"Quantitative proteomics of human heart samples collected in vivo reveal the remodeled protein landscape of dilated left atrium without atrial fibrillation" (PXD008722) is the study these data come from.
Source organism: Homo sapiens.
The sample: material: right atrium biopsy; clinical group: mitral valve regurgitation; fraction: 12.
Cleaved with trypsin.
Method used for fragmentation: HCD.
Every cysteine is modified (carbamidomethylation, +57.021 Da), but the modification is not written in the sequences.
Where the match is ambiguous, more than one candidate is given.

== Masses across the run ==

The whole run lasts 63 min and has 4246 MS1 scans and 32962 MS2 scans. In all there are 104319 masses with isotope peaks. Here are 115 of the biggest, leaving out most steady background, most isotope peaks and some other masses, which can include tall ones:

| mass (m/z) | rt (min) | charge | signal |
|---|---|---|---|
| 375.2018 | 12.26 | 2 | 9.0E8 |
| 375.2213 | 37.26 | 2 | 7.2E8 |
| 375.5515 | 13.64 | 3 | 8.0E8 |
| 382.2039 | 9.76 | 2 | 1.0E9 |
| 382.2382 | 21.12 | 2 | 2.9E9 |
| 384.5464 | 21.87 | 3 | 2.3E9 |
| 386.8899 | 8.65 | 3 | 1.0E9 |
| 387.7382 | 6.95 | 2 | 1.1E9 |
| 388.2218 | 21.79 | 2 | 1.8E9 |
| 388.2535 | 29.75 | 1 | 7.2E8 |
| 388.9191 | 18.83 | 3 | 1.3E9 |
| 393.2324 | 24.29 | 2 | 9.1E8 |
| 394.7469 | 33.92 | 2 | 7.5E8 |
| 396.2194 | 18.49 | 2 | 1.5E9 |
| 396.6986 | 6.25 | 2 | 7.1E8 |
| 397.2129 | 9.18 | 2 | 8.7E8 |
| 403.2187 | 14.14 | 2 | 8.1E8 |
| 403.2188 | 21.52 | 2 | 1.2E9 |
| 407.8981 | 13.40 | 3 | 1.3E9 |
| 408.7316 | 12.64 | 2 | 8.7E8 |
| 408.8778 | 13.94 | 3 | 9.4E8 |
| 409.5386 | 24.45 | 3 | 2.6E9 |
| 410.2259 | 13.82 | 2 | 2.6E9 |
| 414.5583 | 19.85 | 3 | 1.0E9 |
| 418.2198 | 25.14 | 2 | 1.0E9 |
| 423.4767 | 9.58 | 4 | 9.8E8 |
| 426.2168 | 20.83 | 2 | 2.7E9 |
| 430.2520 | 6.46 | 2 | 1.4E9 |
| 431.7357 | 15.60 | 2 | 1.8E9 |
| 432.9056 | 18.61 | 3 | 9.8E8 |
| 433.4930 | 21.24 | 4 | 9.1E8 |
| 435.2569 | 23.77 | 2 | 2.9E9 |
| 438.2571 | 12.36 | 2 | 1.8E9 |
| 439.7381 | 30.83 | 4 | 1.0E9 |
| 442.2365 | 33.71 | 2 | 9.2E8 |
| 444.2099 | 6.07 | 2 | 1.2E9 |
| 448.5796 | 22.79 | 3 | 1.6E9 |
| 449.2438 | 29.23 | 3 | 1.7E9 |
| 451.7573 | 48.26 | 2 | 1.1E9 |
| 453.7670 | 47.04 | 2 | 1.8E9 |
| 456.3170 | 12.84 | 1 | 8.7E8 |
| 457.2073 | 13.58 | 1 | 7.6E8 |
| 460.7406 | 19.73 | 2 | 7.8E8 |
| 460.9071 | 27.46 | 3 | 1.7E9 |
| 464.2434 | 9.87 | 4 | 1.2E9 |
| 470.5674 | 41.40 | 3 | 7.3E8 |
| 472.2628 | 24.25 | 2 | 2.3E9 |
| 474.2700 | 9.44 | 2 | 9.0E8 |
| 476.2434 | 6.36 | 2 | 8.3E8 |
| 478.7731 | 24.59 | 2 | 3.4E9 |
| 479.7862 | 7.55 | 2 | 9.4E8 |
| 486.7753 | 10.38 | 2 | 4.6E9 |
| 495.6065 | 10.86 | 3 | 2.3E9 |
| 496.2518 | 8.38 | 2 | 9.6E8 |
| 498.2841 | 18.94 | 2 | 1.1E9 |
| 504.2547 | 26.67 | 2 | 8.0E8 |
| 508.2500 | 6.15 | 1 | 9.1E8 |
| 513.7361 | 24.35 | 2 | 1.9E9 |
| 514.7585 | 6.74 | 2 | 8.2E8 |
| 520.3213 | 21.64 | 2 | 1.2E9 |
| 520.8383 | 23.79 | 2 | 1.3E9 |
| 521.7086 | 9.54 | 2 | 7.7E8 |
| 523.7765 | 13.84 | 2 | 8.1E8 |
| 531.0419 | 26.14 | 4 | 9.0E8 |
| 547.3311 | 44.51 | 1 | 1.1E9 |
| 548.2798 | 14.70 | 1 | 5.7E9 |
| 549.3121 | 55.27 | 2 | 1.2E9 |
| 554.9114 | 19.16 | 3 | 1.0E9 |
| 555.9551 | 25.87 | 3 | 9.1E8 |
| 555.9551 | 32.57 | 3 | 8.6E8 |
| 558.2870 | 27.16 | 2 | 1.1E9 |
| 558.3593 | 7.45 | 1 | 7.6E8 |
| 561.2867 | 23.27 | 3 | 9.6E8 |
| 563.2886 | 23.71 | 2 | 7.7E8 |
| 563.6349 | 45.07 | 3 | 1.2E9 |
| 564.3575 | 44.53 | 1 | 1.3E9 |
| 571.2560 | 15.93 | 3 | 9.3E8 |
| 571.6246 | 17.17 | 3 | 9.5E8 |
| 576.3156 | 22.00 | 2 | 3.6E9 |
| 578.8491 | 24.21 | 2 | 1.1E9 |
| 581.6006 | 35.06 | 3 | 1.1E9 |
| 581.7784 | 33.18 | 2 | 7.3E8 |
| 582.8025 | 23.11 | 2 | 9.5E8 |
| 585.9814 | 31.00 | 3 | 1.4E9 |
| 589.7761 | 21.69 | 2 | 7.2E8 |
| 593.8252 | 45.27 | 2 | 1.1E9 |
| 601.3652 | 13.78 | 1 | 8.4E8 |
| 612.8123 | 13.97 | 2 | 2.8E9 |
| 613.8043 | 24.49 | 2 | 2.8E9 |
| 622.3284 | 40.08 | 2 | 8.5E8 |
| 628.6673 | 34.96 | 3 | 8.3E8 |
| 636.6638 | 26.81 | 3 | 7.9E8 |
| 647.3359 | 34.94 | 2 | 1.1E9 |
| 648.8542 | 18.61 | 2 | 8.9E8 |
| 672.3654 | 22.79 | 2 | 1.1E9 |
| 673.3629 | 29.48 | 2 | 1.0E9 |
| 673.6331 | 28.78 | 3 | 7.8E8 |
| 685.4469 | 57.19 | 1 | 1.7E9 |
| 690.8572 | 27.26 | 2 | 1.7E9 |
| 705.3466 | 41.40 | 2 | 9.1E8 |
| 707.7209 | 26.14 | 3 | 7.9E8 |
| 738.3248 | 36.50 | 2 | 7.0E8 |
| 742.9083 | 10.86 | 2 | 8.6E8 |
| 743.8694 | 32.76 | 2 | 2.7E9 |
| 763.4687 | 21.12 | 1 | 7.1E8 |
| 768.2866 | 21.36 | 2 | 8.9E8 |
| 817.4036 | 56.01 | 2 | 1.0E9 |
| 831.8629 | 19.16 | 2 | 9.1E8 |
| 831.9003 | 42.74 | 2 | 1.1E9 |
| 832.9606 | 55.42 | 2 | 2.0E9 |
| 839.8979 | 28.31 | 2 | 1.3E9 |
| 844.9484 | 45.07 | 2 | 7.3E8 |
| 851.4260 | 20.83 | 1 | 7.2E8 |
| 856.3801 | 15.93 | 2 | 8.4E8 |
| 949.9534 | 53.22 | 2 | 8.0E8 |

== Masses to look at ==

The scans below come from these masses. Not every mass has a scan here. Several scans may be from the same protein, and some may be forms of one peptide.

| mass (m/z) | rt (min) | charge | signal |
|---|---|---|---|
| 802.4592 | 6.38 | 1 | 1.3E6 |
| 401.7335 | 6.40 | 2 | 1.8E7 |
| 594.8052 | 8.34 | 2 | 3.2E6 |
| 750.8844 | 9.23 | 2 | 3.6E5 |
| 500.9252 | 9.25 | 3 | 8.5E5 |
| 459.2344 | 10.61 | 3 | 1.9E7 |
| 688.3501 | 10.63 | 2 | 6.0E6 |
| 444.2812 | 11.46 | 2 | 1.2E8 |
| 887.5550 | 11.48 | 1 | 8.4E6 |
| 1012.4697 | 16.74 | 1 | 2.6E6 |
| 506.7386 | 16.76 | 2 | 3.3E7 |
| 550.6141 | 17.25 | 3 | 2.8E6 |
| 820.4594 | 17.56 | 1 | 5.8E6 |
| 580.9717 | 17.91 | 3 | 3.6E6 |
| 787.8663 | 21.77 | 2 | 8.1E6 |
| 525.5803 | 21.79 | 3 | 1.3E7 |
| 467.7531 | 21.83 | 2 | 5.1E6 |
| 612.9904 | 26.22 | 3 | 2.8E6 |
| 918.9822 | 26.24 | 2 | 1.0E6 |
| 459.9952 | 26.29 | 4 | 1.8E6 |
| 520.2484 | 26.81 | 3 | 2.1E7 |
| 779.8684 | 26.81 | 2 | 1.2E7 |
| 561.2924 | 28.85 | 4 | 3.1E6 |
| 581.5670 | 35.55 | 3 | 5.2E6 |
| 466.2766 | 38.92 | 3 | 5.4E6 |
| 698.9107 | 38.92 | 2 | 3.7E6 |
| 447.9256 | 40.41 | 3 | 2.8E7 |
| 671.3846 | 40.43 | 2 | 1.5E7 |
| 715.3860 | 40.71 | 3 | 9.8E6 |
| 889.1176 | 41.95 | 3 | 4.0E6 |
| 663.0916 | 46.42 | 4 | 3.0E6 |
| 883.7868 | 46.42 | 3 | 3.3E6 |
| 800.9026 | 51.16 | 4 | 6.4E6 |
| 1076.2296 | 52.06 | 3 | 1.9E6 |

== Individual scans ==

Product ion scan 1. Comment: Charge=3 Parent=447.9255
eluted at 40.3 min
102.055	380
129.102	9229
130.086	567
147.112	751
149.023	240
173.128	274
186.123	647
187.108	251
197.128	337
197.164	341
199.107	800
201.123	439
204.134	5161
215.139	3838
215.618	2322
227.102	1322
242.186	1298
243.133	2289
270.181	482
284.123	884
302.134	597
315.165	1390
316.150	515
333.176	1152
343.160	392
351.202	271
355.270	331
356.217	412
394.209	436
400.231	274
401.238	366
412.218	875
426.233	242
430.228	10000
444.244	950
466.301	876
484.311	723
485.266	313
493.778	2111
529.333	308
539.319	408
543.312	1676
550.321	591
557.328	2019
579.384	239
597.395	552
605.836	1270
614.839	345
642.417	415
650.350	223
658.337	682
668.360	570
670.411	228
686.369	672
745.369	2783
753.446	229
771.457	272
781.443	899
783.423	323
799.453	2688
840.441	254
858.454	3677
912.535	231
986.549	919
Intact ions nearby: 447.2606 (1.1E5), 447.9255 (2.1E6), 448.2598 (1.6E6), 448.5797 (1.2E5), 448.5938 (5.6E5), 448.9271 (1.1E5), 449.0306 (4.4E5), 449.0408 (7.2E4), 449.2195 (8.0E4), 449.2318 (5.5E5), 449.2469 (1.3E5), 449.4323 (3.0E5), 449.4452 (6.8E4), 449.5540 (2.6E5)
Potential peptides:
* IEIKLSDIPEGK 99%
Marked peaks: immonium E at 102.055, y1-H2O at 129.102, y1-NH3 at 130.086, y1 at 147.112, int(LS-CO) at 173.128, y2-H2O at 186.123, y2-NH3 at 187.108, int(PE-CO) at 199.107, int(LS) at 201.123, y2 at 204.134, a2 at 215.139, y4²⁺ at 215.618, int(PE) at 227.102, int(IK) at 242.186, b2 at 243.133, int(PEG) at 284.123, y3-H2O at 315.165, y3-NH3 at 316.150, y3 at 333.176, int(IKL) at 355.270, b3 at 356.217, b7²⁺ at 400.231, y4-H2O at 412.218, y4 at 430.228, int(KLSD) at 444.244, b4-H2O at 466.301, b4 at 484.311, y9-NH3²⁺ at 485.266, y9²⁺ at 493.778, y5 at 543.312, y10²⁺ at 550.321, b5-H2O at 579.384, b5 at 597.395, y11-H2O²⁺ at 605.836, y11²⁺ at 614.839, y6 at 658.337, y7 at 745.369, a7 at 771.457, b7-H2O at 781.443, b7 at 799.453, y8-H2O at 840.441, y8 at 858.454, b8 at 912.535, y9 at 986.549

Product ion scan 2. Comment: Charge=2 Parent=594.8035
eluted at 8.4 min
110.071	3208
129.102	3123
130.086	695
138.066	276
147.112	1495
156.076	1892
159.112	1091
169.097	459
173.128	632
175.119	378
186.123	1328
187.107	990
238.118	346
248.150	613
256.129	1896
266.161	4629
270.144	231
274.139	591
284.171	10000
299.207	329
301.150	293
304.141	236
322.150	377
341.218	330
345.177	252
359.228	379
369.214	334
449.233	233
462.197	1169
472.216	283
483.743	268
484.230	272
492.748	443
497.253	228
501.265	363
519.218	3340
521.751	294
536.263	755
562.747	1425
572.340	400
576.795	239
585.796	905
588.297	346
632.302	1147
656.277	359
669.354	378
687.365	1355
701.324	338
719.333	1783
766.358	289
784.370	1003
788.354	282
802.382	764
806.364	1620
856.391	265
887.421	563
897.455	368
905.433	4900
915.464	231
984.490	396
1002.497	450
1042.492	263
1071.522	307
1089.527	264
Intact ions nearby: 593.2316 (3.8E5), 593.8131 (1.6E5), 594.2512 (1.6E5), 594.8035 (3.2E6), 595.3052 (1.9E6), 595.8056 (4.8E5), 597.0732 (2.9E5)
Potential peptides:
* VSSLGKDW(diox)HK 90%
Marked peaks: immonium H at 110.071, y1-H2O at 129.102, y1-NH3 at 130.086, y1 at 147.112, a2 at 159.112, b2-H2O at 169.097, int(GK) at 186.123, b2 at 187.107, b3-H2O at 256.129, y2-H2O at 266.161, b3 at 274.139, y2 at 284.171, int(LGK) at 299.207, int(GKD) at 301.150, int(SSLG) at 345.177, b4-H2O at 369.214, y7-H2O²⁺ at 449.233, int(KDW(diox)) at 462.197, y3-H2O at 484.230, y8-H2O²⁺ at 492.748, int(GKDW(diox)) at 519.218, b9²⁺ at 521.751, y9-H2O²⁺ at 536.263, b6 at 572.340, prec-H2O²⁺ at 585.796, b7-H2O at 669.354, b7 at 687.365, y6-H2O at 784.370, y6 at 802.382, b8-H2O at 887.421, y7-H2O at 897.455, b8 at 905.433, y7 at 915.464, y8-H2O at 984.490, y8 at 1002.497, b9 at 1042.492, y9-H2O at 1071.522, y9 at 1089.527

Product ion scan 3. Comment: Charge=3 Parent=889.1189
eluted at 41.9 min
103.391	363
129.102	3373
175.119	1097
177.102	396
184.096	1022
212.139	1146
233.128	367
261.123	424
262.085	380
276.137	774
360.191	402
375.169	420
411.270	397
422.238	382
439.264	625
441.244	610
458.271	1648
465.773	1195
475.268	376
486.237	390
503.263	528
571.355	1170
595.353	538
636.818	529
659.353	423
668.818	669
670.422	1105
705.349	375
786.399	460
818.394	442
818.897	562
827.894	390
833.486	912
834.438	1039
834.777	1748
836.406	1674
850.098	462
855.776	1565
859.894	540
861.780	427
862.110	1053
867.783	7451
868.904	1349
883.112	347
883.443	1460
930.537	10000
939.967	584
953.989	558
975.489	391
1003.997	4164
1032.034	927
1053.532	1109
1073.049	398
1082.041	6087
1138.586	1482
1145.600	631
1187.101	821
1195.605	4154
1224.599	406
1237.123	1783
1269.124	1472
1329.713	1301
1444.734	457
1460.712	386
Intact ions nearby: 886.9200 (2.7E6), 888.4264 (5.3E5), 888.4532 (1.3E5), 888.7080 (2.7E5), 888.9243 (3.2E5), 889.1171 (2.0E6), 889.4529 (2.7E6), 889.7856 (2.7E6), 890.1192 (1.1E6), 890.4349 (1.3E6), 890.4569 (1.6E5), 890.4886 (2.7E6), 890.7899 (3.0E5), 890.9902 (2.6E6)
Potential peptides:
* KM(ox)NLGVGAYRDDNGK(succ)PYVLPSVR 85%
Marked peaks: y1 at 175.119, b2-CH4SO at 212.139, int(PY-CO) at 233.128, int(PY) at 261.123, int(M(ox)N) at 262.085, b2 at 276.137, int(PYV) at 360.191, int(M(ox)NL) at 375.169, b4-CH4SO at 439.264, y4-NH3 at 441.244, y4 at 458.271, y8²⁺ at 465.773, a4 at 475.268, b4-NH3 at 486.237, b4 at 503.263, y5 at 571.355, b6-CH4SO at 595.353, b6 at 659.353, b12²⁺ at 668.818, y6 at 670.422, y7 at 833.486, b15-NH3²⁺ at 859.894, prec-CH4SO³⁺ at 867.783, prec-H2O³⁺ at 883.112, prec-NH3³⁺ at 883.443, y8 at 930.537, y15²⁺ at 939.967, y16²⁺ at 975.489, y17²⁺ at 1003.997, y18²⁺ at 1053.532, y19²⁺ at 1082.041, y20²⁺ at 1138.586, y21-NH3²⁺ at 1187.101, y21²⁺ at 1195.605, y22-CH4SO²⁺ at 1237.123, y22²⁺ at 1269.124, y11 at 1329.713, y12 at 1444.734

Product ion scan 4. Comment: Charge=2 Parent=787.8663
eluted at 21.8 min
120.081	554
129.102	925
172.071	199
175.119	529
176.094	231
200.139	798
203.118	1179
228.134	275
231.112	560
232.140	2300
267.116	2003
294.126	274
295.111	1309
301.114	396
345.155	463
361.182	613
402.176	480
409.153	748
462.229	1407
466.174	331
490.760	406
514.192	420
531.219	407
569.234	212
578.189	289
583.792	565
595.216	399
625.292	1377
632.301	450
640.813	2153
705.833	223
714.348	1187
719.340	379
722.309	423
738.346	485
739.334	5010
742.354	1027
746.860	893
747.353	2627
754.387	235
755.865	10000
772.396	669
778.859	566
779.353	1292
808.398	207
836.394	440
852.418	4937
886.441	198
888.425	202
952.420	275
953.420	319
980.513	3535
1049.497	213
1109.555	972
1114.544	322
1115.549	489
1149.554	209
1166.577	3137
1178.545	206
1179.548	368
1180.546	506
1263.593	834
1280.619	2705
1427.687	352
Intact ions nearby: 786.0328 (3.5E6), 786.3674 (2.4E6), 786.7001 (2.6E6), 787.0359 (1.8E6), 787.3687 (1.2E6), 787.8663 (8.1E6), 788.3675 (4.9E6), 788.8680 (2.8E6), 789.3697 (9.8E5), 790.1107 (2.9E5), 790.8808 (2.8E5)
Potential peptides:
* M(ox)FNGEKINYTEGR 99%
Marked peaks: immonium F at 120.081, int(NG) at 172.071, y1 at 175.119, int(IN-CO) at 200.139, int(IN) at 228.134, b2-CH4SO at 231.112, y2 at 232.140, a2 at 267.116, b2 at 295.111, int(NGE) at 301.114, b3-CH4SO at 345.155, y3 at 361.182, b4-CH4SO at 402.176, b3 at 409.153, y4 at 462.229, b4 at 466.174, y8²⁺ at 490.760, b5-CH4SO at 531.219, b5-NH3 at 578.189, y10²⁺ at 583.792, b5 at 595.216, y5 at 625.292, y11-NH3²⁺ at 632.301, y11²⁺ at 640.813, y12-NH3²⁺ at 705.833, y12²⁺ at 714.348, y6-NH3 at 722.309, y6 at 739.334, prec-CH4SO²⁺ at 755.865, b7-CH4SO at 772.396, prec-H2O²⁺ at 778.859, prec-NH3²⁺ at 779.353, a7 at 808.398, b7 at 836.394, y7 at 852.418, b8-CH4SO at 886.441, y8 at 980.513, b9-CH4SO at 1049.497, y9 at 1109.555, y10-NH3 at 1149.554, y10 at 1166.577, y11-NH3 at 1263.593, y11 at 1280.619, y12 at 1427.687

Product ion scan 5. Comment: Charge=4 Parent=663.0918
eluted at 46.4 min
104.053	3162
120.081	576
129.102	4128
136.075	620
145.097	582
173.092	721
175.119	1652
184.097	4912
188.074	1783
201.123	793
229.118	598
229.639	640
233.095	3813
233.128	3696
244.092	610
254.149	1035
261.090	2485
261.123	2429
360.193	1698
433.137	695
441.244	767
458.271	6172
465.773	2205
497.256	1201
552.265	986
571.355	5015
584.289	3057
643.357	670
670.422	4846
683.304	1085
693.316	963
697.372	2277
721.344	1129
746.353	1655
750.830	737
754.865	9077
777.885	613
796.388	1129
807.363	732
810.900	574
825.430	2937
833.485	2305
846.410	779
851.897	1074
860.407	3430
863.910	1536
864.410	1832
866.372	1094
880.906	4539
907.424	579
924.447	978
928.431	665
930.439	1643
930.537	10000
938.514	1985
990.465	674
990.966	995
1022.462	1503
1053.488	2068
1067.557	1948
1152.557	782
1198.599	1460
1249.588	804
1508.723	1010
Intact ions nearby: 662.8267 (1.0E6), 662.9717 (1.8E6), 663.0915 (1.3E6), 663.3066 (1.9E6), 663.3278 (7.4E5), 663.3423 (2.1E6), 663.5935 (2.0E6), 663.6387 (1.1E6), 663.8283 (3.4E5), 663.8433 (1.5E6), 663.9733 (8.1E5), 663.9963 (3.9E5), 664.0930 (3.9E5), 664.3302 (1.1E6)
Potential peptides:
* KMNLGVGAYRDDNGK(succ)PYVLPSVR 40%
Marked peaks: immonium M at 104.053, immonium Y at 136.075, y1 at 175.119, y4²⁺ at 229.639, int(PYV) at 360.193, y4-NH3 at 441.244, y4 at 458.271, y8²⁺ at 465.773, y5 at 571.355, b6 at 643.357, y6 at 670.422, b14²⁺ at 746.353, y7 at 833.485, b15-NH3²⁺ at 851.897, b15²⁺ at 860.407, y8 at 930.537, b17²⁺ at 990.465, b17²⁺ iso1 at 990.966

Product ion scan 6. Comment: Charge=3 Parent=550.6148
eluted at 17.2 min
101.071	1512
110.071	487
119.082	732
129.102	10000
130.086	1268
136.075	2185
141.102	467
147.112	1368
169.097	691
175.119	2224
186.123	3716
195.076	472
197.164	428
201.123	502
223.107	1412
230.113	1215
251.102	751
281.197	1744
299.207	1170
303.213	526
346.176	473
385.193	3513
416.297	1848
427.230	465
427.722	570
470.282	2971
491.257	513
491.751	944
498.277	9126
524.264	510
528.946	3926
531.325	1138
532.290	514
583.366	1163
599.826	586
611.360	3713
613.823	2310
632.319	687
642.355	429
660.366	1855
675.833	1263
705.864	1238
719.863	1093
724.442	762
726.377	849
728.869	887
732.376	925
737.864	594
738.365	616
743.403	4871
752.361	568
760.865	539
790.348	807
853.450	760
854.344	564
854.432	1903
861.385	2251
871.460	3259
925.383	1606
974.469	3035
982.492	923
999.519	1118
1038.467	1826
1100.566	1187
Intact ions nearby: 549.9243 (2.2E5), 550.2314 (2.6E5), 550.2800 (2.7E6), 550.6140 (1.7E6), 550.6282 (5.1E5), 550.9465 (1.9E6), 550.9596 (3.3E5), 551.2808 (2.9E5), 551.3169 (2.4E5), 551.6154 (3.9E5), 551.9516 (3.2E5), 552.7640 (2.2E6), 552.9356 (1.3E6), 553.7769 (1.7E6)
Potential peptides:
* RGGNIILACRDM(ox)EK as its M+1 isotope 99%
Marked peaks: y1-H2O at 129.102, y1-NH3 at 130.086, y1 at 147.112, b4 at 385.193, a5 at 470.282, b5 at 498.277, prec-CH4SO³⁺ at 528.946, a6 at 583.366, b6 at 611.360, b11²⁺ at 613.823, b7 at 724.442, y13-H2O²⁺ at 737.864, y13-H2O²⁺ iso1 at 738.365, y6-CH4SO at 790.348, y6 at 854.344, y7-CH4SO at 861.385, y7 at 925.383, y8-CH4SO at 974.469, y8 at 1038.467

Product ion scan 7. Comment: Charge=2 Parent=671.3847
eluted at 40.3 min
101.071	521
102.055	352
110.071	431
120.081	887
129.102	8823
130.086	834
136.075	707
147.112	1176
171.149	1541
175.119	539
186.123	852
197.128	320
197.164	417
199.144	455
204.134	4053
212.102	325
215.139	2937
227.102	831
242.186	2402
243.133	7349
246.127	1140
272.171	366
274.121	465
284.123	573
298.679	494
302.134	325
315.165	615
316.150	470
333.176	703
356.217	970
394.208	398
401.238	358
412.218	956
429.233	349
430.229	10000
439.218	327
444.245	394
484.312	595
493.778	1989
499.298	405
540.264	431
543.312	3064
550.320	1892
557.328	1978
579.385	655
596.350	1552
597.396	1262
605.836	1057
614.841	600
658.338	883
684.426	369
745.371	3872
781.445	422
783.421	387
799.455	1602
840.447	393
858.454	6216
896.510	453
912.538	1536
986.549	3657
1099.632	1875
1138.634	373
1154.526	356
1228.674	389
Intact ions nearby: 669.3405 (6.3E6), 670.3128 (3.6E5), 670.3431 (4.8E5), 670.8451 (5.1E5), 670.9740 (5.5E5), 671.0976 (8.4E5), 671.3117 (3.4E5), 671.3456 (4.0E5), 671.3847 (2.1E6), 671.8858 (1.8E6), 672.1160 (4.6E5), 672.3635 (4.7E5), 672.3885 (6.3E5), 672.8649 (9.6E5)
Same neutral mass as scan 1, in a different charge state and at about the same time. Shared peaks include that scan's y5, y6, y7, y8, y9, y9²⁺, y10²⁺ and y11²⁺.
Potential peptides:
* IEIKLSDIPEGK 99%
Marked peaks: immonium E at 102.055, y1-H2O at 129.102, y1-NH3 at 130.086, y1 at 147.112, y2-H2O at 186.123, y2 at 204.134, a2 at 215.139, int(PE) at 227.102, int(IK) at 242.186, b2 at 243.133, int(PEG) at 284.123, y3-H2O at 315.165, y3-NH3 at 316.150, y3 at 333.176, b3 at 356.217, y4-H2O at 412.218, int(LSDI) at 429.233, y4 at 430.229, int(KLSD) at 444.245, b4 at 484.312, y9²⁺ at 493.778, y5 at 543.312, y10²⁺ at 550.320, b5-H2O at 579.385, b5 at 597.396, y11-H2O²⁺ at 605.836, y11²⁺ at 614.841, y6 at 658.338, b6 at 684.426, y7 at 745.371, b7-H2O at 781.445, b7 at 799.455, y8-H2O at 840.447, y8 at 858.454, b8 at 912.538, y9 at 986.549, y10 at 1099.632, b10 at 1138.634, y11 at 1228.674

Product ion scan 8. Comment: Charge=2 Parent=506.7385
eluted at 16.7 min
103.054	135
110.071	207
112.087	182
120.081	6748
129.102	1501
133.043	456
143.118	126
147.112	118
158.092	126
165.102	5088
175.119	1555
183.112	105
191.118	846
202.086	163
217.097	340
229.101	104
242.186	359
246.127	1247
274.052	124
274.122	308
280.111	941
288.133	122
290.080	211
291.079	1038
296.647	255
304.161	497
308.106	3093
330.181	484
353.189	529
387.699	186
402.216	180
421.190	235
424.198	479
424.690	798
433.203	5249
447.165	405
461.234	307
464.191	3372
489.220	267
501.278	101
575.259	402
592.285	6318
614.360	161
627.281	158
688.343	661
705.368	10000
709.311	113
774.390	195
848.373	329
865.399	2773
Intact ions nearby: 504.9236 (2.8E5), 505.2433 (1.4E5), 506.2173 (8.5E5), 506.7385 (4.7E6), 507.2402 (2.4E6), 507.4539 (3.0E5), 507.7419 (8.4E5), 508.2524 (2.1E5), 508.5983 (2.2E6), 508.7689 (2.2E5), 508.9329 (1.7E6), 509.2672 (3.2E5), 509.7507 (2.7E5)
Potential peptides:
* FCLKCER 99%
Marked peaks: immonium R-NH3 at 112.087, immonium F at 120.081, immonium C(cam) at 133.043, y1-NH3 at 158.092, y1 at 175.119, int(LK) at 242.186, int(CL-CO) at 246.127, int(CL) at 274.122, a2 at 280.111, y4-NH3²⁺ at 288.133, int(CE) at 290.080, y4²⁺ at 296.647, y2 at 304.161, b2 at 308.106, y5²⁺ at 353.189, int(CLK) at 402.216, b3 at 421.190, y6-H2O²⁺ at 424.198, y6-NH3²⁺ at 424.690, y6²⁺ at 433.203, y3-NH3 at 447.165, y3 at 464.191, y4-NH3 at 575.259, y4 at 592.285, y5-NH3 at 688.343, y5 at 705.368, b5 at 709.311, y6-NH3 at 848.373, y6 at 865.399

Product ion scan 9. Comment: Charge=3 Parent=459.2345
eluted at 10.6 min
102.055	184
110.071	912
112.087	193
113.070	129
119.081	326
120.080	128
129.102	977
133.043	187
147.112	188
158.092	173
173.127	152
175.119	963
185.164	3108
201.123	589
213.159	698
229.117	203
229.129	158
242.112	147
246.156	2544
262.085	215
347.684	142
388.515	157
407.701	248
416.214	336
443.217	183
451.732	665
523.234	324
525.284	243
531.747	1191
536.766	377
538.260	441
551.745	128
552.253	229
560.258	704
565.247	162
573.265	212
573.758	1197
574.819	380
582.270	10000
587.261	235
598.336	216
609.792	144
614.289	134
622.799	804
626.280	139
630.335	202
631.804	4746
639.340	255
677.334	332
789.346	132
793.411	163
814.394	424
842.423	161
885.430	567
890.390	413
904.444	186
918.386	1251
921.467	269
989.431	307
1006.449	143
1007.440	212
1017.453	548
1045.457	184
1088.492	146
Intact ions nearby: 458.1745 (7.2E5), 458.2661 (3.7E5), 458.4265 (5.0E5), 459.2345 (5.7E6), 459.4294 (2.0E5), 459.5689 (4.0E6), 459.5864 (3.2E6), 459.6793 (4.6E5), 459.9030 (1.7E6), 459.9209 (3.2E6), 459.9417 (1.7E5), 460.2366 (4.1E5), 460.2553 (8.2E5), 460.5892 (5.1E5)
Potential peptides:
* IVTCAHRYEAR 99%
Marked peaks: immonium E at 102.055, immonium H at 110.071, immonium R-NH3 at 112.087, immonium C(cam) at 133.043, y1-NH3 at 158.092, int(VT-CO) at 173.127, y1 at 175.119, a2 at 185.164, int(VT) at 201.123, b2 at 213.159, y2-NH3 at 229.129, y2 at 246.156, int(TC) at 262.085, y5²⁺ at 347.684, y9³⁺ at 388.515, y6-NH3²⁺ at 407.701, y6²⁺ at 416.214, y7-NH3²⁺ at 443.217, y7²⁺ at 451.732, y8-NH3²⁺ at 523.234, y8²⁺ at 531.747, y4 at 538.260, y9-H2O²⁺ at 573.265, y9-NH3²⁺ at 573.758, y9²⁺ at 582.270, y10-H2O²⁺ at 622.799, y10²⁺ at 631.804, y5-NH3 at 677.334, y6-NH3 at 814.394, y7-NH3 at 885.430, y8-NH3 at 1045.457

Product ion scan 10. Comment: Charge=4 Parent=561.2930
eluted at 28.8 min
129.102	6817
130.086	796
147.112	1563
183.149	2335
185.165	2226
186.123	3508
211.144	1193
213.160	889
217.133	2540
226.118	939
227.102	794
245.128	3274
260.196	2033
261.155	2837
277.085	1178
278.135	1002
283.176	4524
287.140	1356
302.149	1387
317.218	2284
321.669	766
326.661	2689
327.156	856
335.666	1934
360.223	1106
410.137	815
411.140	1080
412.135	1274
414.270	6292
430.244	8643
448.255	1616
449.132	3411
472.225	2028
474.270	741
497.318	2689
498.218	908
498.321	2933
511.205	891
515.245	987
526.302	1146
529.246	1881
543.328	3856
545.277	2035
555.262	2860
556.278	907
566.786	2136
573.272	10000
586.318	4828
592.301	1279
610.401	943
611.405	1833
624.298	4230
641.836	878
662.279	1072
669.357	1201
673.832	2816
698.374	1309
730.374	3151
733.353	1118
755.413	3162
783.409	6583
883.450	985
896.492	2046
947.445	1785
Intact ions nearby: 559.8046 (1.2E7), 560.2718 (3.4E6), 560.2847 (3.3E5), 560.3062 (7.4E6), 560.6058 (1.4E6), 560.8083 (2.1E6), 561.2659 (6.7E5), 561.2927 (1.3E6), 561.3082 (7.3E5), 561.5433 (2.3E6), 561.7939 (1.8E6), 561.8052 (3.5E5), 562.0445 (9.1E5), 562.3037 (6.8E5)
Potential peptides:
* NRSNTPILVDGKDVM(ox)PEVNK 99%
Marked peaks: y1-H2O at 129.102, y1-NH3 at 130.086, y1 at 147.112, int(PI-CO) at 183.149, int(LV-CO) at 185.165, int(GK) at 186.123, int(PI) at 211.144, int(LV) at 213.160, int(PE) at 227.102, y2 at 261.155, b5-H2O²⁺ at 278.135, b5²⁺ at 287.140, b6-H2O²⁺ at 326.661, b6-NH3²⁺ at 327.156, b6²⁺ at 335.666, y3 at 360.223, b4 at 472.225, a5 at 545.277, b5-H2O at 555.262, y10²⁺ at 566.786, b5 at 573.272, y5 at 586.318, y11-CH4SO²⁺ at 592.301, y11²⁺ at 624.298, y12-CH4SO²⁺ at 641.836, y6-CH4SO at 669.357, y12²⁺ at 673.832, y13-CH4SO²⁺ at 698.374, y13²⁺ at 730.374, y6 at 733.353, a7 at 755.413, b7 at 783.409, y8-CH4SO at 883.450, b8 at 896.492, y8 at 947.445

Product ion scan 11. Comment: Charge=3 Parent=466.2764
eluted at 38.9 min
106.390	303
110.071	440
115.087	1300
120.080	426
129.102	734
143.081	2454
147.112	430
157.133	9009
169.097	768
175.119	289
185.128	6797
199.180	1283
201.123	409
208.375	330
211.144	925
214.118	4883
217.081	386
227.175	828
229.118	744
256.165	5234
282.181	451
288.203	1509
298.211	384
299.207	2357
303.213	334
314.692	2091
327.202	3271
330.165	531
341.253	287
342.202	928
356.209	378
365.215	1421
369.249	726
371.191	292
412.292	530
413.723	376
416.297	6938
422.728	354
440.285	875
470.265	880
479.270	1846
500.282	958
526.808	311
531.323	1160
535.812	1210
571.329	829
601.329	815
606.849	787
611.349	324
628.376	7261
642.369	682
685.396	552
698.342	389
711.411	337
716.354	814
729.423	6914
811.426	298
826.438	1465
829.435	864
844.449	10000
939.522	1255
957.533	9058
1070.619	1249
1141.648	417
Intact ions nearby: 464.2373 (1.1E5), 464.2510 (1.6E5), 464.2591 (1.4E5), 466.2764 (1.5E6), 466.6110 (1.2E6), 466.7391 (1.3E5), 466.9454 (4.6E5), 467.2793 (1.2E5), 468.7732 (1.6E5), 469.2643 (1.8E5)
Potential peptides:
* IAAAILN(deam)TPDLRK 99%
Marked peaks: int(AA-CO) at 115.087, y1-H2O at 129.102, int(AA) at 143.081, y1 at 147.112, a2 at 157.133, b2 at 185.128, int(IL-CO) at 199.180, int(LN(deam)-CO) at 201.123, int(AAA) at 214.118, int(N(deam)T) at 217.081, int(IL) at 227.175, int(LN(deam)) at 229.118, b3 at 256.165, int(AIL) at 298.211, a4 at 299.207, y2 at 303.213, y5²⁺ at 314.692, b4 at 327.202, int(LN(deam)T) at 330.165, int(ILN(deam)) at 342.202, y6-H2O²⁺ at 356.209, y6²⁺ at 365.215, int(AAIL) at 369.249, a5 at 412.292, y7-H2O²⁺ at 413.723, y3 at 416.297, y7²⁺ at 422.728, b5 at 440.285, y8-H2O²⁺ at 470.265, y8²⁺ at 479.270, y9-H2O²⁺ at 526.808, y4 at 531.323, y9²⁺ at 535.812, y10²⁺ at 571.329, y11²⁺ at 606.849, y5-NH3 at 611.349, y5 at 628.376, y12²⁺ at 642.369, y6-H2O at 711.411, y6 at 729.423, y7-H2O at 826.438, y7 at 844.449, y8-H2O at 939.522, y8 at 957.533, y9 at 1070.619, y10 at 1141.648

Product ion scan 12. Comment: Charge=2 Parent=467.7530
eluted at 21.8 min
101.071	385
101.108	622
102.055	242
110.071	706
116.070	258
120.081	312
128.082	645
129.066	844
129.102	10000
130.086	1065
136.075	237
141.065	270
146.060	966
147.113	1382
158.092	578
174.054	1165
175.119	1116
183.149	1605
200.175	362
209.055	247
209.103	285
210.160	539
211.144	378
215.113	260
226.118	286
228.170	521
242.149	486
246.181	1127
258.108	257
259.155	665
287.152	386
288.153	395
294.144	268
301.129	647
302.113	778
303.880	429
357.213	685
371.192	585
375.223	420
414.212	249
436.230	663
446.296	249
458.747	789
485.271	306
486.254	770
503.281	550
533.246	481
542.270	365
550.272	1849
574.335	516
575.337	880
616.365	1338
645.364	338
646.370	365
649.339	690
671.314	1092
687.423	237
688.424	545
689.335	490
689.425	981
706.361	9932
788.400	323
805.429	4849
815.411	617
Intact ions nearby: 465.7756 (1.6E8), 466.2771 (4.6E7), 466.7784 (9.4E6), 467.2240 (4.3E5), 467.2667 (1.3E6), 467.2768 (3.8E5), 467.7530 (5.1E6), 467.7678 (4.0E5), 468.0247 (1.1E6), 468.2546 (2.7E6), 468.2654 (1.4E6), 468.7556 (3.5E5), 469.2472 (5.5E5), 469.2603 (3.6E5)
Potential peptides:
* QW(kyn)LQEVK 90%
Marked peaks: a1 at 101.071, immonium K at 101.108, immonium E at 102.055, y1-H2O at 129.102, y1-NH3 at 130.086, y1 at 147.113, y2-H2O at 228.170, y2 at 246.181, b2-H2O at 301.129, b2-NH3 at 302.113, y3-H2O at 357.213, int(LQE) at 371.192, y3 at 375.223, b3-H2O at 414.212, prec-H2O²⁺ at 458.747, y4-H2O at 485.271, y4-NH3 at 486.254, y4 at 503.281, b4-H2O at 542.270, y5 at 616.365, b5-H2O at 671.314

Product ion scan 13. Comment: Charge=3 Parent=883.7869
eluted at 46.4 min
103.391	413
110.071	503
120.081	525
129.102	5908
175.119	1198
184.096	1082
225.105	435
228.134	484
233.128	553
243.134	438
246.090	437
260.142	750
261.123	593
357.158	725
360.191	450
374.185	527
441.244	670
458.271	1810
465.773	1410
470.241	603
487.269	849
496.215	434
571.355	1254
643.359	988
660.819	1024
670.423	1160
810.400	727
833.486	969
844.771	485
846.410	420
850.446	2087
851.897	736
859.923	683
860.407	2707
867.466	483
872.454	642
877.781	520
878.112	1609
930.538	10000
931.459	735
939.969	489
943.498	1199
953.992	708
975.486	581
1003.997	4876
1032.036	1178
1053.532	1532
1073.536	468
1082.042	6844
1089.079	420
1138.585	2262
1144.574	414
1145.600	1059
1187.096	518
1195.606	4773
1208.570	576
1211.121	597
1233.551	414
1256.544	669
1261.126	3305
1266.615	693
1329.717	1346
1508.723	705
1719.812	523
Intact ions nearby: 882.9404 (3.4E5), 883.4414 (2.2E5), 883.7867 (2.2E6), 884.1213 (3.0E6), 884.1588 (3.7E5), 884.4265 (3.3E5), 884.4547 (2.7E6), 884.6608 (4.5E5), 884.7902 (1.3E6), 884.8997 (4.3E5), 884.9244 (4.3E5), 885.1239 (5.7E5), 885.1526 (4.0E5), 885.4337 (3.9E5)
Compared with scan 3, this peptide measures about 16.00 Da lighter. Recurring here: scan 3's y11, y15²⁺, y16²⁺, y17²⁺, y18²⁺, y19²⁺, y20²⁺ and y21²⁺. Shifted by that mass, divided by the ion's charge: that scan's b2 to 260.142, b4 to 487.269, b6 to 643.359, b12²⁺ to 660.819, y22²⁺ to 1261.126.
Potential peptides:
* KMNLGVGAYRDDNGK(succ)PYVLPSVR 90%
Marked peaks: y1 at 175.119, int(NL) at 228.134, int(PY-CO) at 233.128, int(MN) at 246.090, b2 at 260.142, int(PY) at 261.123, b3-NH3 at 357.158, int(PYV) at 360.191, b3 at 374.185, y4-NH3 at 441.244, y4 at 458.271, y8²⁺ at 465.773, b4-NH3 at 470.241, b4 at 487.269, y5 at 571.355, b6 at 643.359, b12²⁺ at 660.819, y6 at 670.423, y7 at 833.486, b15-NH3²⁺ at 851.897, b15²⁺ at 860.407, prec-H2O³⁺ at 877.781, prec-NH3³⁺ at 878.112, y8 at 930.538, y15-NH3²⁺ at 931.459, y15²⁺ at 939.969, y16²⁺ at 975.486, y17²⁺ at 1003.997, y18²⁺ at 1053.532, y19²⁺ at 1082.042, y20²⁺ at 1138.585, y21-NH3²⁺ at 1187.096, y21²⁺ at 1195.606, y22²⁺ at 1261.126, y11 at 1329.717, b15 at 1719.812

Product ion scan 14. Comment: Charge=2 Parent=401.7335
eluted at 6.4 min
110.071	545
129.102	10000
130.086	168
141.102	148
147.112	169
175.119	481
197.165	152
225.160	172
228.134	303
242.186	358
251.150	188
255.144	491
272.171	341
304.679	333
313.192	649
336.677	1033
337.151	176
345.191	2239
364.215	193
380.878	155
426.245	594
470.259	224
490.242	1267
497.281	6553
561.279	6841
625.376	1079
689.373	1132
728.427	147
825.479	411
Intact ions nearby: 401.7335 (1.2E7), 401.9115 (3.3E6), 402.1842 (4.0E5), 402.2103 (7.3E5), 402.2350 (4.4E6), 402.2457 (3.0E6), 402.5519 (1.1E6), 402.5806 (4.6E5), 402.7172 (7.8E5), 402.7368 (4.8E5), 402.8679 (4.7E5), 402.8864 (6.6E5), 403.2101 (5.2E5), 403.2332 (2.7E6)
Potential peptides:
* IKAAM(ox)PR 99%
Marked peaks: y1 at 175.119, b2-NH3 at 225.160, b2 at 242.186, y2-NH3 at 255.144, y2 at 272.171, y6-CH4SO²⁺ at 313.192, y6-NH3²⁺ at 336.677, y6²⁺ at 345.191, y4-CH4SO at 426.245, y4 at 490.242, y5-CH4SO at 497.281, y5 at 561.279, y6-CH4SO at 625.376, y6 at 689.373

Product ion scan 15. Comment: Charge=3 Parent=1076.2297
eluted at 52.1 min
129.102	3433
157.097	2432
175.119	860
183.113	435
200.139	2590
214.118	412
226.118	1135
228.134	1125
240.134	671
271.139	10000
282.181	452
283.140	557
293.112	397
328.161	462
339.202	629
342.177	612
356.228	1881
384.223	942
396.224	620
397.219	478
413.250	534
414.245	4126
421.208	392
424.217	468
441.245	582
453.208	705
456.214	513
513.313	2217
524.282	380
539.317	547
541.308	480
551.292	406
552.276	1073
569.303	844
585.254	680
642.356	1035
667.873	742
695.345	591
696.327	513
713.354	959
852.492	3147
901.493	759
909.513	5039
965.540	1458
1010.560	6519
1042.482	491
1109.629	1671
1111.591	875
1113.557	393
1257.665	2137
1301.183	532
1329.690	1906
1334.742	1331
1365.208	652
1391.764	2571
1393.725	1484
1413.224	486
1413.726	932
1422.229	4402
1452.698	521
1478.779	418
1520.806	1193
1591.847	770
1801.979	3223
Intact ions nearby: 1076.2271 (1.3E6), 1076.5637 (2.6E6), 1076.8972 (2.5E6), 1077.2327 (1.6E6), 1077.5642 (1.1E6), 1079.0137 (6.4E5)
Potential peptides: no peptide assigned

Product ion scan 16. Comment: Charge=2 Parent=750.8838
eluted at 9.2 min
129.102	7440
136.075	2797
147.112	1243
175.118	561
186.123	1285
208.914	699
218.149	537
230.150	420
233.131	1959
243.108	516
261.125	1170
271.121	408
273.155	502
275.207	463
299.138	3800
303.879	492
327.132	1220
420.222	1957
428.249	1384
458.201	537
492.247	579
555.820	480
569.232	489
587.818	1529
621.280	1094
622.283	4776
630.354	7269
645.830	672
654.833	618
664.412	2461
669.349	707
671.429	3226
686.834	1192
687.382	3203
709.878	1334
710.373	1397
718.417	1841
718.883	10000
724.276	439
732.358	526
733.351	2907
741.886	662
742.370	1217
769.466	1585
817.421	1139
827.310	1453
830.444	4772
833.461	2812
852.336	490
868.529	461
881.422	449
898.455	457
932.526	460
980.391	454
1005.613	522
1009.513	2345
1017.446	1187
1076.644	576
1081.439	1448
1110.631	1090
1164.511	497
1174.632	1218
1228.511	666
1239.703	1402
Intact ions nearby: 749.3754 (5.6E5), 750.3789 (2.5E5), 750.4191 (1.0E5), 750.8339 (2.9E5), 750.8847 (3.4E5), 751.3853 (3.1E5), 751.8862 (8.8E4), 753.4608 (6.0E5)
Potential peptides:
* YYNQVGRKPTM(ox)K 99%
Marked peaks: y1-H2O at 129.102, immonium Y at 136.075, y1 at 147.112, y2-CH4SO at 230.150, a2 at 299.138, b2 at 327.132, y4-CH4SO at 428.249, y4 at 492.247, y10-CH4SO²⁺ at 555.820, b4 at 569.232, y10²⁺ at 587.818, y11²⁺ at 669.349, prec-CH4SO²⁺ at 718.883, prec-NH3²⁺ at 742.370, y7-CH4SO at 769.466, y7 at 833.461, y8-CH4SO at 868.529, b7 at 881.422, y8 at 932.526, b8 at 1009.513, y10-CH4SO at 1110.631, y10 at 1174.632

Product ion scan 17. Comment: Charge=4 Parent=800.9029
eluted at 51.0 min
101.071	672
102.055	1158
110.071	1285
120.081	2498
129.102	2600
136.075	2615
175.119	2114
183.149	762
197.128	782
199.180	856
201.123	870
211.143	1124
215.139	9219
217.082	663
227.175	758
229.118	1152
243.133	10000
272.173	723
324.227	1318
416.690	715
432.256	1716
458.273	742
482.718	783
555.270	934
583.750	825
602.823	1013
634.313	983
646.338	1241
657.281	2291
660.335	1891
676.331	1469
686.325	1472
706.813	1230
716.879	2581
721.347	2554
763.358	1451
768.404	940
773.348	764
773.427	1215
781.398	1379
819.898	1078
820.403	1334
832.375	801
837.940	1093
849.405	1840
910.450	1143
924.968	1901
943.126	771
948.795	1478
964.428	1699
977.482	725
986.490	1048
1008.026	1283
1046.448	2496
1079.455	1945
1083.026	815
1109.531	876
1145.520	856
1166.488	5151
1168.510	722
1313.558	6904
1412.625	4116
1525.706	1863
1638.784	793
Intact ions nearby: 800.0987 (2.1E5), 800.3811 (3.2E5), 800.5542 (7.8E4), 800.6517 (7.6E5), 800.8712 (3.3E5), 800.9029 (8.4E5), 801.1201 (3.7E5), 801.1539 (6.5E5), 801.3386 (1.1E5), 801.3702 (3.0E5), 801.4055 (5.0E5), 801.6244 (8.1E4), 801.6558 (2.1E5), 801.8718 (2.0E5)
Potential peptides:
* LEIDTSAQNKHNPLLIVFSDDQSSDKER as its M+1 isotope 99%
Marked peaks: immonium Q at 101.071, immonium E at 102.055, immonium H at 110.071, immonium F at 120.081, y1 at 175.119, int(PL-CO) at 183.149, int(LL-CO) at 199.180, int(ID-CO) at 201.123, int(PL) at 211.143, a2 at 215.139, int(DT) at 217.082, int(LL) at 227.175, int(ID) at 229.118, b2 at 243.133, int(PLL) at 324.227, y7-NH3²⁺ at 416.690, y3 at 432.256, y8²⁺ at 482.718, y10²⁺ at 583.750, y5 at 634.313, y11²⁺ at 657.281, b12²⁺ at 676.331, y12²⁺ at 706.813, y6 at 721.347, y13²⁺ at 763.358, b14²⁺ at 781.398, y14²⁺ at 819.898, y14²⁺ iso1 at 820.403, y7-NH3 at 832.375, b15²⁺ at 837.940, y7 at 849.405, y24³⁺ at 910.450, y16²⁺ at 924.968, y25³⁺ at 948.795, y8 at 964.428, y26³⁺ at 986.490, y9 at 1079.455, y10 at 1166.488, y11 at 1313.558, y12 at 1412.625, y13 at 1525.706, y14 at 1638.784

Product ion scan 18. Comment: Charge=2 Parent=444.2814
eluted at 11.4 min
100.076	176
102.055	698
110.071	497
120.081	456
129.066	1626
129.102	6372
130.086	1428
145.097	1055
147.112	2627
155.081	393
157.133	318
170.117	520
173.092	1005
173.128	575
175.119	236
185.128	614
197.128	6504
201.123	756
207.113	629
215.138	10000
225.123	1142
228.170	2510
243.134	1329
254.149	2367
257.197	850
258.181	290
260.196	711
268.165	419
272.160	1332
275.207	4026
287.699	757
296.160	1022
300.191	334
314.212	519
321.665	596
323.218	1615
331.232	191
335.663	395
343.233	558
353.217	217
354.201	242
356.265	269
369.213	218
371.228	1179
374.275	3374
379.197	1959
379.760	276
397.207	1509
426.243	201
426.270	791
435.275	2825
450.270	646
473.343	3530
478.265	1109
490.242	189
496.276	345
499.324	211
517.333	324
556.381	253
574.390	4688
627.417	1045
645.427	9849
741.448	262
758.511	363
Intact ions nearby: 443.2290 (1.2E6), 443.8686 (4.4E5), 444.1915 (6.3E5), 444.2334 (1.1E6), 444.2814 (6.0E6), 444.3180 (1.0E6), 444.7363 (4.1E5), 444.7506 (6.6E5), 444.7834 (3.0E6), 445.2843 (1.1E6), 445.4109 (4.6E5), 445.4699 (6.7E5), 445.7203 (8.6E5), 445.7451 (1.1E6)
Potential peptides:
* EIATVVKK 99%
Marked peaks: a1 at 102.055, y1-H2O at 129.102, y1-NH3 at 130.086, int(AT-CO) at 145.097, y1 at 147.112, int(AT-H2O) at 155.081, int(IA-CO) at 157.133, int(AT) at 173.092, int(TV-CO) at 173.128, int(IA) at 185.128, int(TV) at 201.123, a2 at 215.138, b2-H2O at 225.123, int(VK) at 228.170, b2 at 243.134, int(ATV-H2O) at 254.149, y2-H2O at 257.197, y2-NH3 at 258.181, int(ATV) at 272.160, y2 at 275.207, y5²⁺ at 287.699, b3-H2O at 296.160, int(TVV) at 300.191, y6-H2O²⁺ at 314.212, y6²⁺ at 323.218, y3-H2O at 356.265, b7²⁺ at 371.228, y3 at 374.275, y7²⁺ at 379.760, b4-H2O at 397.207, prec-H2O²⁺ at 435.275, y4 at 473.343, b5-H2O at 496.276, y5-H2O at 556.381, y5 at 574.390, y6-H2O at 627.417, y6 at 645.427, b7 at 741.448, y7 at 758.511

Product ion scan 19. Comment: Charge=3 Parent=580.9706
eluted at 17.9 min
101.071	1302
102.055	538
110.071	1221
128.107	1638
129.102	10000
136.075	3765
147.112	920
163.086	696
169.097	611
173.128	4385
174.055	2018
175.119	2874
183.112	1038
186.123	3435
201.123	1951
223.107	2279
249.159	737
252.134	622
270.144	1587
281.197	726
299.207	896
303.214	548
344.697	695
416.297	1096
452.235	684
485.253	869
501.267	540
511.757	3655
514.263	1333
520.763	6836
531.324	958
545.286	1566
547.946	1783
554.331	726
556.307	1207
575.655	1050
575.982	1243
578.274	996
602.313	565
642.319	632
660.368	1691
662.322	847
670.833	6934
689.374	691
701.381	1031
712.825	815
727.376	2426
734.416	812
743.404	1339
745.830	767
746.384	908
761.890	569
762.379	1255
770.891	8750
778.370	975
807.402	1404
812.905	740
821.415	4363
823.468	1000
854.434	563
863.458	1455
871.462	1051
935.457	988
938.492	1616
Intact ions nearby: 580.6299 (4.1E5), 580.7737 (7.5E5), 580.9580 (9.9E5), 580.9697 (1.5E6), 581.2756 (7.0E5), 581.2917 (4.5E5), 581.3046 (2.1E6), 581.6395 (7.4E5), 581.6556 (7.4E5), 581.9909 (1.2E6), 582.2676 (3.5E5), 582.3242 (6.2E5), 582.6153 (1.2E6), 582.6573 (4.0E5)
Potential peptides:
* VTSLGKDW(ox)HRPCLR 65%
* VTSLGKDWH(ox)RPCLR 10%
These differ only in where the modification sits.
Marked peaks (first sequence): immonium H at 110.071, a2 at 173.128, y1 at 175.119, b2-H2O at 183.112, int(GK) at 186.123, b2 at 201.123, b3-H2O at 270.144, int(LGK) at 299.207, b8²⁺ at 452.235, y11³⁺ at 485.253, b9-H2O²⁺ at 511.757, y12³⁺ at 514.263, b9²⁺ at 520.763, y4 at 545.286, y13³⁺ at 547.946, y8²⁺ at 578.274, y9²⁺ at 642.319, y10-NH3²⁺ at 662.322, y10²⁺ at 670.833, b7 at 701.381, y11²⁺ at 727.376, y12-H2O²⁺ at 761.890, y12-NH3²⁺ at 762.379, y12²⁺ at 770.891, y13-NH3²⁺ at 812.905, y13²⁺ at 821.415

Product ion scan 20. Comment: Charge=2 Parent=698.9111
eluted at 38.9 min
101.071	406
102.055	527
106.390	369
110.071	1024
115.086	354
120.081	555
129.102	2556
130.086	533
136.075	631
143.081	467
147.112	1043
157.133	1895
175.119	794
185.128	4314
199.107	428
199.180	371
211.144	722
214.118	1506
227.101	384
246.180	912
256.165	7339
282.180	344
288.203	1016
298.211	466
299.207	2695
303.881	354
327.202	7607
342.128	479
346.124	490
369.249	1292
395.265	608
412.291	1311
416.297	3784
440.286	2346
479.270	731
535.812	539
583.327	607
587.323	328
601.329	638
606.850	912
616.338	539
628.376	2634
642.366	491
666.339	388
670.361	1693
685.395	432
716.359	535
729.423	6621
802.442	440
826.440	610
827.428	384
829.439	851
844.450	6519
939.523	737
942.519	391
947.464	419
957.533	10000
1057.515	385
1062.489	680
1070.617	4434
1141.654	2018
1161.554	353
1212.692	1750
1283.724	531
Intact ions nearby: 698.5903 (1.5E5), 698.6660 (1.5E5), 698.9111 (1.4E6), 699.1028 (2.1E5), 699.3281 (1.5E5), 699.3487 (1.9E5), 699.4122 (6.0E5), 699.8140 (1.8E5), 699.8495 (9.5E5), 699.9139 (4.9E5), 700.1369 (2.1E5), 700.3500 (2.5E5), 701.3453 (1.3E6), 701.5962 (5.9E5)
The same neutral mass as scan 11, in a different charge state and at about the same time. The peaks in common include scan 11's y7, y8, y8²⁺, y9, y9²⁺, y10, y11²⁺ and y12²⁺.
Potential peptides:
* IAAAILN(deam)TPDLRK 99%
Marked peaks: int(AA-CO) at 115.086, y1-H2O at 129.102, y1-NH3 at 130.086, int(AA) at 143.081, y1 at 147.112, a2 at 157.133, b2 at 185.128, int(TP) at 199.107, int(AAA) at 214.118, b3 at 256.165, int(AIL) at 298.211, a4 at 299.207, b4 at 327.202, int(AAIL) at 369.249, a5 at 412.291, y3 at 416.297, b5 at 440.286, y8²⁺ at 479.270, y9²⁺ at 535.812, y11²⁺ at 606.850, y5 at 628.376, y12²⁺ at 642.366, y6 at 729.423, y7-H2O at 826.440, y7-NH3 at 827.428, y7 at 844.450, y8-H2O at 939.523, y8 at 957.533, y9 at 1070.617, y10 at 1141.654, y11 at 1212.692, y12 at 1283.724

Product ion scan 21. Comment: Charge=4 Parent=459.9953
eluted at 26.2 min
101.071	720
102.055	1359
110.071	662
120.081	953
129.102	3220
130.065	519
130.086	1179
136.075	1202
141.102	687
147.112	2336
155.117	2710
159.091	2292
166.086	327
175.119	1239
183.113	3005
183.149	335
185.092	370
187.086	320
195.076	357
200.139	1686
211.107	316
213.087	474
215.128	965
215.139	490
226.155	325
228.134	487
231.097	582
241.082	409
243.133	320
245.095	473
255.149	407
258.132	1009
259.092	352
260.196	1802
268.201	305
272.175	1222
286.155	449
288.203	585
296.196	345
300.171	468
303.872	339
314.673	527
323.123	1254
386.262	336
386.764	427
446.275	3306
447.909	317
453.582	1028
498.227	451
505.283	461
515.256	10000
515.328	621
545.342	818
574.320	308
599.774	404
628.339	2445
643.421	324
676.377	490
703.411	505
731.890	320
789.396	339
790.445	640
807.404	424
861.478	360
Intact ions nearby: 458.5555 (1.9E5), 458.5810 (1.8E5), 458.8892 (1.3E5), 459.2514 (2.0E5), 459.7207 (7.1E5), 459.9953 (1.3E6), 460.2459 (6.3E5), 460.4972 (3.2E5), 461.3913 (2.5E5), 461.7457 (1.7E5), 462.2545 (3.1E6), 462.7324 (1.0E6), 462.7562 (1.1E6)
Potential peptides:
* NLEEPKHQASGTVWLK 99%
Marked peaks: immonium Q at 101.071, immonium E at 102.055, immonium H at 110.071, y1-H2O at 129.102, y1-NH3 at 130.086, y1 at 147.112, immonium W at 159.091, a2 at 200.139, b2-NH3 at 211.107, y3-NH3²⁺ at 215.128, int(LE-CO) at 215.139, int(PK) at 226.155, b2 at 228.134, int(EE-CO) at 231.097, int(EE-H2O) at 241.082, int(LE) at 243.133, int(EE) at 259.092, y2 at 260.196, int(WL-CO) at 272.175, int(VW) at 286.155, int(WL) at 300.171, y3 at 446.275, b9-H2O²⁺ at 515.256, y4 at 545.342, y12²⁺ at 676.377, y6 at 703.411, y13-H2O²⁺ at 731.890, y7 at 790.445, y8 at 861.478

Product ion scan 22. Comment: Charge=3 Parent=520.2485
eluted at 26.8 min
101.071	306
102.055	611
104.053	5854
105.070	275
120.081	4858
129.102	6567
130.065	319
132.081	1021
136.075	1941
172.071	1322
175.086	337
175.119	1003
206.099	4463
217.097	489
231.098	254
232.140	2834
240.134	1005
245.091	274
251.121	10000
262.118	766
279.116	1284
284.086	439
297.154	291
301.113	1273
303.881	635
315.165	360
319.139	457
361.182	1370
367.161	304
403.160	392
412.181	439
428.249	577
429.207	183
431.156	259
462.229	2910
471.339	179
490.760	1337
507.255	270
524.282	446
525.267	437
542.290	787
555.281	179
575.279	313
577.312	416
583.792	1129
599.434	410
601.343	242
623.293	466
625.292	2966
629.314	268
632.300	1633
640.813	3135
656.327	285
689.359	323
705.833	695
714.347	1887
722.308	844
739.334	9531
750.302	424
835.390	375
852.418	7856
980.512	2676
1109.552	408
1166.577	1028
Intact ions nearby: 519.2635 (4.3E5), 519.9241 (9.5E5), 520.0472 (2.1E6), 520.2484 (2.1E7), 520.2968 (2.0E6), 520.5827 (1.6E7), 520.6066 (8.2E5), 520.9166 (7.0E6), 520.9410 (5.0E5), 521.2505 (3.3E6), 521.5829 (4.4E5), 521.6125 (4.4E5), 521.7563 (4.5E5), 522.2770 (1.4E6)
Compared with scan 4, this peptide measures about 15.99 Da lighter. Shared peaks include scan 4's y7, y8, y8²⁺, y9, y10, y10²⁺, y11²⁺ and y12²⁺. Shifted by that mass: scan 4's b2 to 279.116.
Potential peptides:
* MFNGEKINYTEGR 99%
Marked peaks: immonium E at 102.055, immonium M at 104.053, immonium F at 120.081, immonium Y at 136.075, int(NG) at 172.071, y1 at 175.119, int(TE) at 231.098, y2 at 232.140, a2 at 251.121, int(FN) at 262.118, b2 at 279.116, int(GEK-H2O) at 297.154, int(NGE) at 301.113, int(GEK) at 315.165, int(FNG) at 319.139, y3 at 361.182, int(GEKI) at 428.249, int(NGEK) at 429.207, y4 at 462.229, y8²⁺ at 490.760, y9²⁺ at 555.281, y10-NH3²⁺ at 575.279, y10²⁺ at 583.792, y5 at 625.292, y11-NH3²⁺ at 632.300, y11²⁺ at 640.813, y12-NH3²⁺ at 705.833, y12²⁺ at 714.347, y6-NH3 at 722.308, y6 at 739.334, y7-NH3 at 835.390, y7 at 852.418, y8 at 980.512, y9 at 1109.552, y10 at 1166.577

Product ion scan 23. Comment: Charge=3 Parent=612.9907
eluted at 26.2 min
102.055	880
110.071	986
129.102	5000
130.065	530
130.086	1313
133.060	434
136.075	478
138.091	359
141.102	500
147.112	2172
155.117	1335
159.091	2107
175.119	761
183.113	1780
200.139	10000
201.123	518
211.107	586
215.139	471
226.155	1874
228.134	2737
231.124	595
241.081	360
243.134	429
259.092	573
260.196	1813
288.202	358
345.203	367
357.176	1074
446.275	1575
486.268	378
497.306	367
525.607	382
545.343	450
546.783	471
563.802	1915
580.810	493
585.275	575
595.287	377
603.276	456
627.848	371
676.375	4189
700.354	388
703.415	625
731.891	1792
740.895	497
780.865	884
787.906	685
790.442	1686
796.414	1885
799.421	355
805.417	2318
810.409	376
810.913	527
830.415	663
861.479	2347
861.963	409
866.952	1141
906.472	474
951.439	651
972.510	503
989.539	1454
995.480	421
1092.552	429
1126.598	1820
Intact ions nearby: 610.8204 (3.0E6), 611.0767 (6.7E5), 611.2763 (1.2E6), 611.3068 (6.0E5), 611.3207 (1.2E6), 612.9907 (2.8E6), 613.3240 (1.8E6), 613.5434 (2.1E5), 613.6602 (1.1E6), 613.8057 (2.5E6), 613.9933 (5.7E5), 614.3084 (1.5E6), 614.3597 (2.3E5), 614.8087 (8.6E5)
Same neutral mass as scan 21, in a different charge state and at about the same time. Recurring here: that scan's y1, y2, y3, y4, y6, y7, y8 and y12²⁺.
Potential peptides:
* NLEEPKHQASGTVWLK 99%
Marked peaks: immonium E at 102.055, immonium H at 110.071, y1-H2O at 129.102, y1-NH3 at 130.086, y1 at 147.112, immonium W at 159.091, int(TV-H2O) at 183.113, a2 at 200.139, int(TV) at 201.123, b2-NH3 at 211.107, int(LE-CO) at 215.139, int(PK) at 226.155, b2 at 228.134, int(EE-H2O) at 241.081, int(LE) at 243.134, int(EE) at 259.092, y2 at 260.196, b3 at 357.176, y3 at 446.275, y9-H2O²⁺ at 486.268, y4 at 545.343, y10²⁺ at 563.802, y11²⁺ at 627.848, y12²⁺ at 676.375, y6 at 703.415, y13-H2O²⁺ at 731.891, y13²⁺ at 740.895, y7 at 790.442, y14-H2O²⁺ at 796.414, y14²⁺ at 805.417, b7-H2O at 830.415, y8 at 861.479, y15²⁺ at 861.963, y9-NH3 at 972.510, y9 at 989.539, y10 at 1126.598

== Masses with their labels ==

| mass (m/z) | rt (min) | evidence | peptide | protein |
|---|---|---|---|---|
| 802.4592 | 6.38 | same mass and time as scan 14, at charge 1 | IKAAM(ox)PR | FH |
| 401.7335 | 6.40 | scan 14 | IKAAM(ox)PR | FH |
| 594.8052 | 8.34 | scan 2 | VSSLGKDW(diox)HK | CRIP2 |
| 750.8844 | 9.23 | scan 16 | YYNQVGRKPTM(ox)K | FECH |
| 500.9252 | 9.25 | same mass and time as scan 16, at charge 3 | YYNQVGRKPTM(ox)K | FECH |
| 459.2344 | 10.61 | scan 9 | IVTCAHRYEAR | ITGA7 |
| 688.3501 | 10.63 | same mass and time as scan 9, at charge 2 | IVTCAHRYEAR | ITGA7 |
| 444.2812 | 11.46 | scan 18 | EIATVVKK | GOT2 |
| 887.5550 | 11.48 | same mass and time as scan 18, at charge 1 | EIATVVKK | GOT2 |
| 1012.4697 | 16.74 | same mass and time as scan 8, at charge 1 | FCLKCER | CRIP2 (or a close relative) |
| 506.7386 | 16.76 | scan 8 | FCLKCER | CRIP2 (or a close relative) |
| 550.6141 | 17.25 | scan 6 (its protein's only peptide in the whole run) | RGGNIILACRDM(ox)EK as its M+1 isotope | RDH13 (rests on one peptide) |
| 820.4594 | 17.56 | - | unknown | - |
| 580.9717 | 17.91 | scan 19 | VTSLGKDW(ox)HRPCLR (uncertain) | CRIP2, if the peptide is right |
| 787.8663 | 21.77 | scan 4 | M(ox)FNGEKINYTEGR | GPI |
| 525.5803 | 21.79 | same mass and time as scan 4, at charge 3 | M(ox)FNGEKINYTEGR | GPI |
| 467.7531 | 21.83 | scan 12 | QW(kyn)LQEVK | GOT2 |
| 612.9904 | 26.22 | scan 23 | NLEEPKHQASGTVWLK | ITGA7 |
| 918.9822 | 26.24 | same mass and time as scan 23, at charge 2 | NLEEPKHQASGTVWLK | ITGA7 |
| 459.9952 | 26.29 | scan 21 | NLEEPKHQASGTVWLK | ITGA7 |
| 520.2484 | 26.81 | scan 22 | MFNGEKINYTEGR | GPI |
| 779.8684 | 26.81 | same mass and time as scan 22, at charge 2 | MFNGEKINYTEGR | GPI |
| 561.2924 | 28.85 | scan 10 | NRSNTPILVDGKDVM(ox)PEVNK | GPI |
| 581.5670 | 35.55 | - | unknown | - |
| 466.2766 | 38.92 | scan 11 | IAAAILN(deam)TPDLRK | GOT2 |
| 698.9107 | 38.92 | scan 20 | IAAAILN(deam)TPDLRK | GOT2 |
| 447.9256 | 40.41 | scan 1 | IEIKLSDIPEGK | UQCRFS1 (or a close relative) |
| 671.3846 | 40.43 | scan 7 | IEIKLSDIPEGK | UQCRFS1 (or a close relative) |
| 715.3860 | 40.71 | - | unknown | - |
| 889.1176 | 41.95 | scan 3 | KM(ox)NLGVGAYRDDNGK(succ)PYVLPSVR | GOT2 |
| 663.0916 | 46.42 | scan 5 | KMNLGVGAYRDDNGK(succ)PYVLPSVR (only a guess) | GOT2, if the peptide is right |
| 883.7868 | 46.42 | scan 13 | KMNLGVGAYRDDNGK(succ)PYVLPSVR | GOT2 |
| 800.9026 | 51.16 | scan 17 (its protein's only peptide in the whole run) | LEIDTSAQNKHNPLLIVFSDDQSSDKER as its M+1 isotope | BMP10 (rests on one peptide) |
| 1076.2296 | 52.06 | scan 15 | unknown | - |

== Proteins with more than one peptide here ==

- Scans 2 and 8: 2 peptides of Cysteine-rich protein 2 (CRIP2, P52943). These scans cover residues 18-34 of its 208 residues. 1 of the peptides could also come from a close relative. Scan 19 may belong here too.
- Scans 3, 11, 12, 13, 18 and 20: 4 peptides of Aspartate aminotransferase, mitochondrial (GOT2, P00505). These scans cover residues 59-81, 228-235 and 326-345 of its 430 residues. Scan 5 may belong here too.
- Scans 4, 10 and 22: 2 peptides of Glucose-6-phosphate isomerase (GPI, P06744). These scans cover residues 84-96 and 105-124 of its 558 residues.
- Scans 9, 21 and 23: 2 peptides of Integrin alpha-7 (ITGA7, Q13683). These scans cover residues 137-147 and 593-608 of its 1181 residues.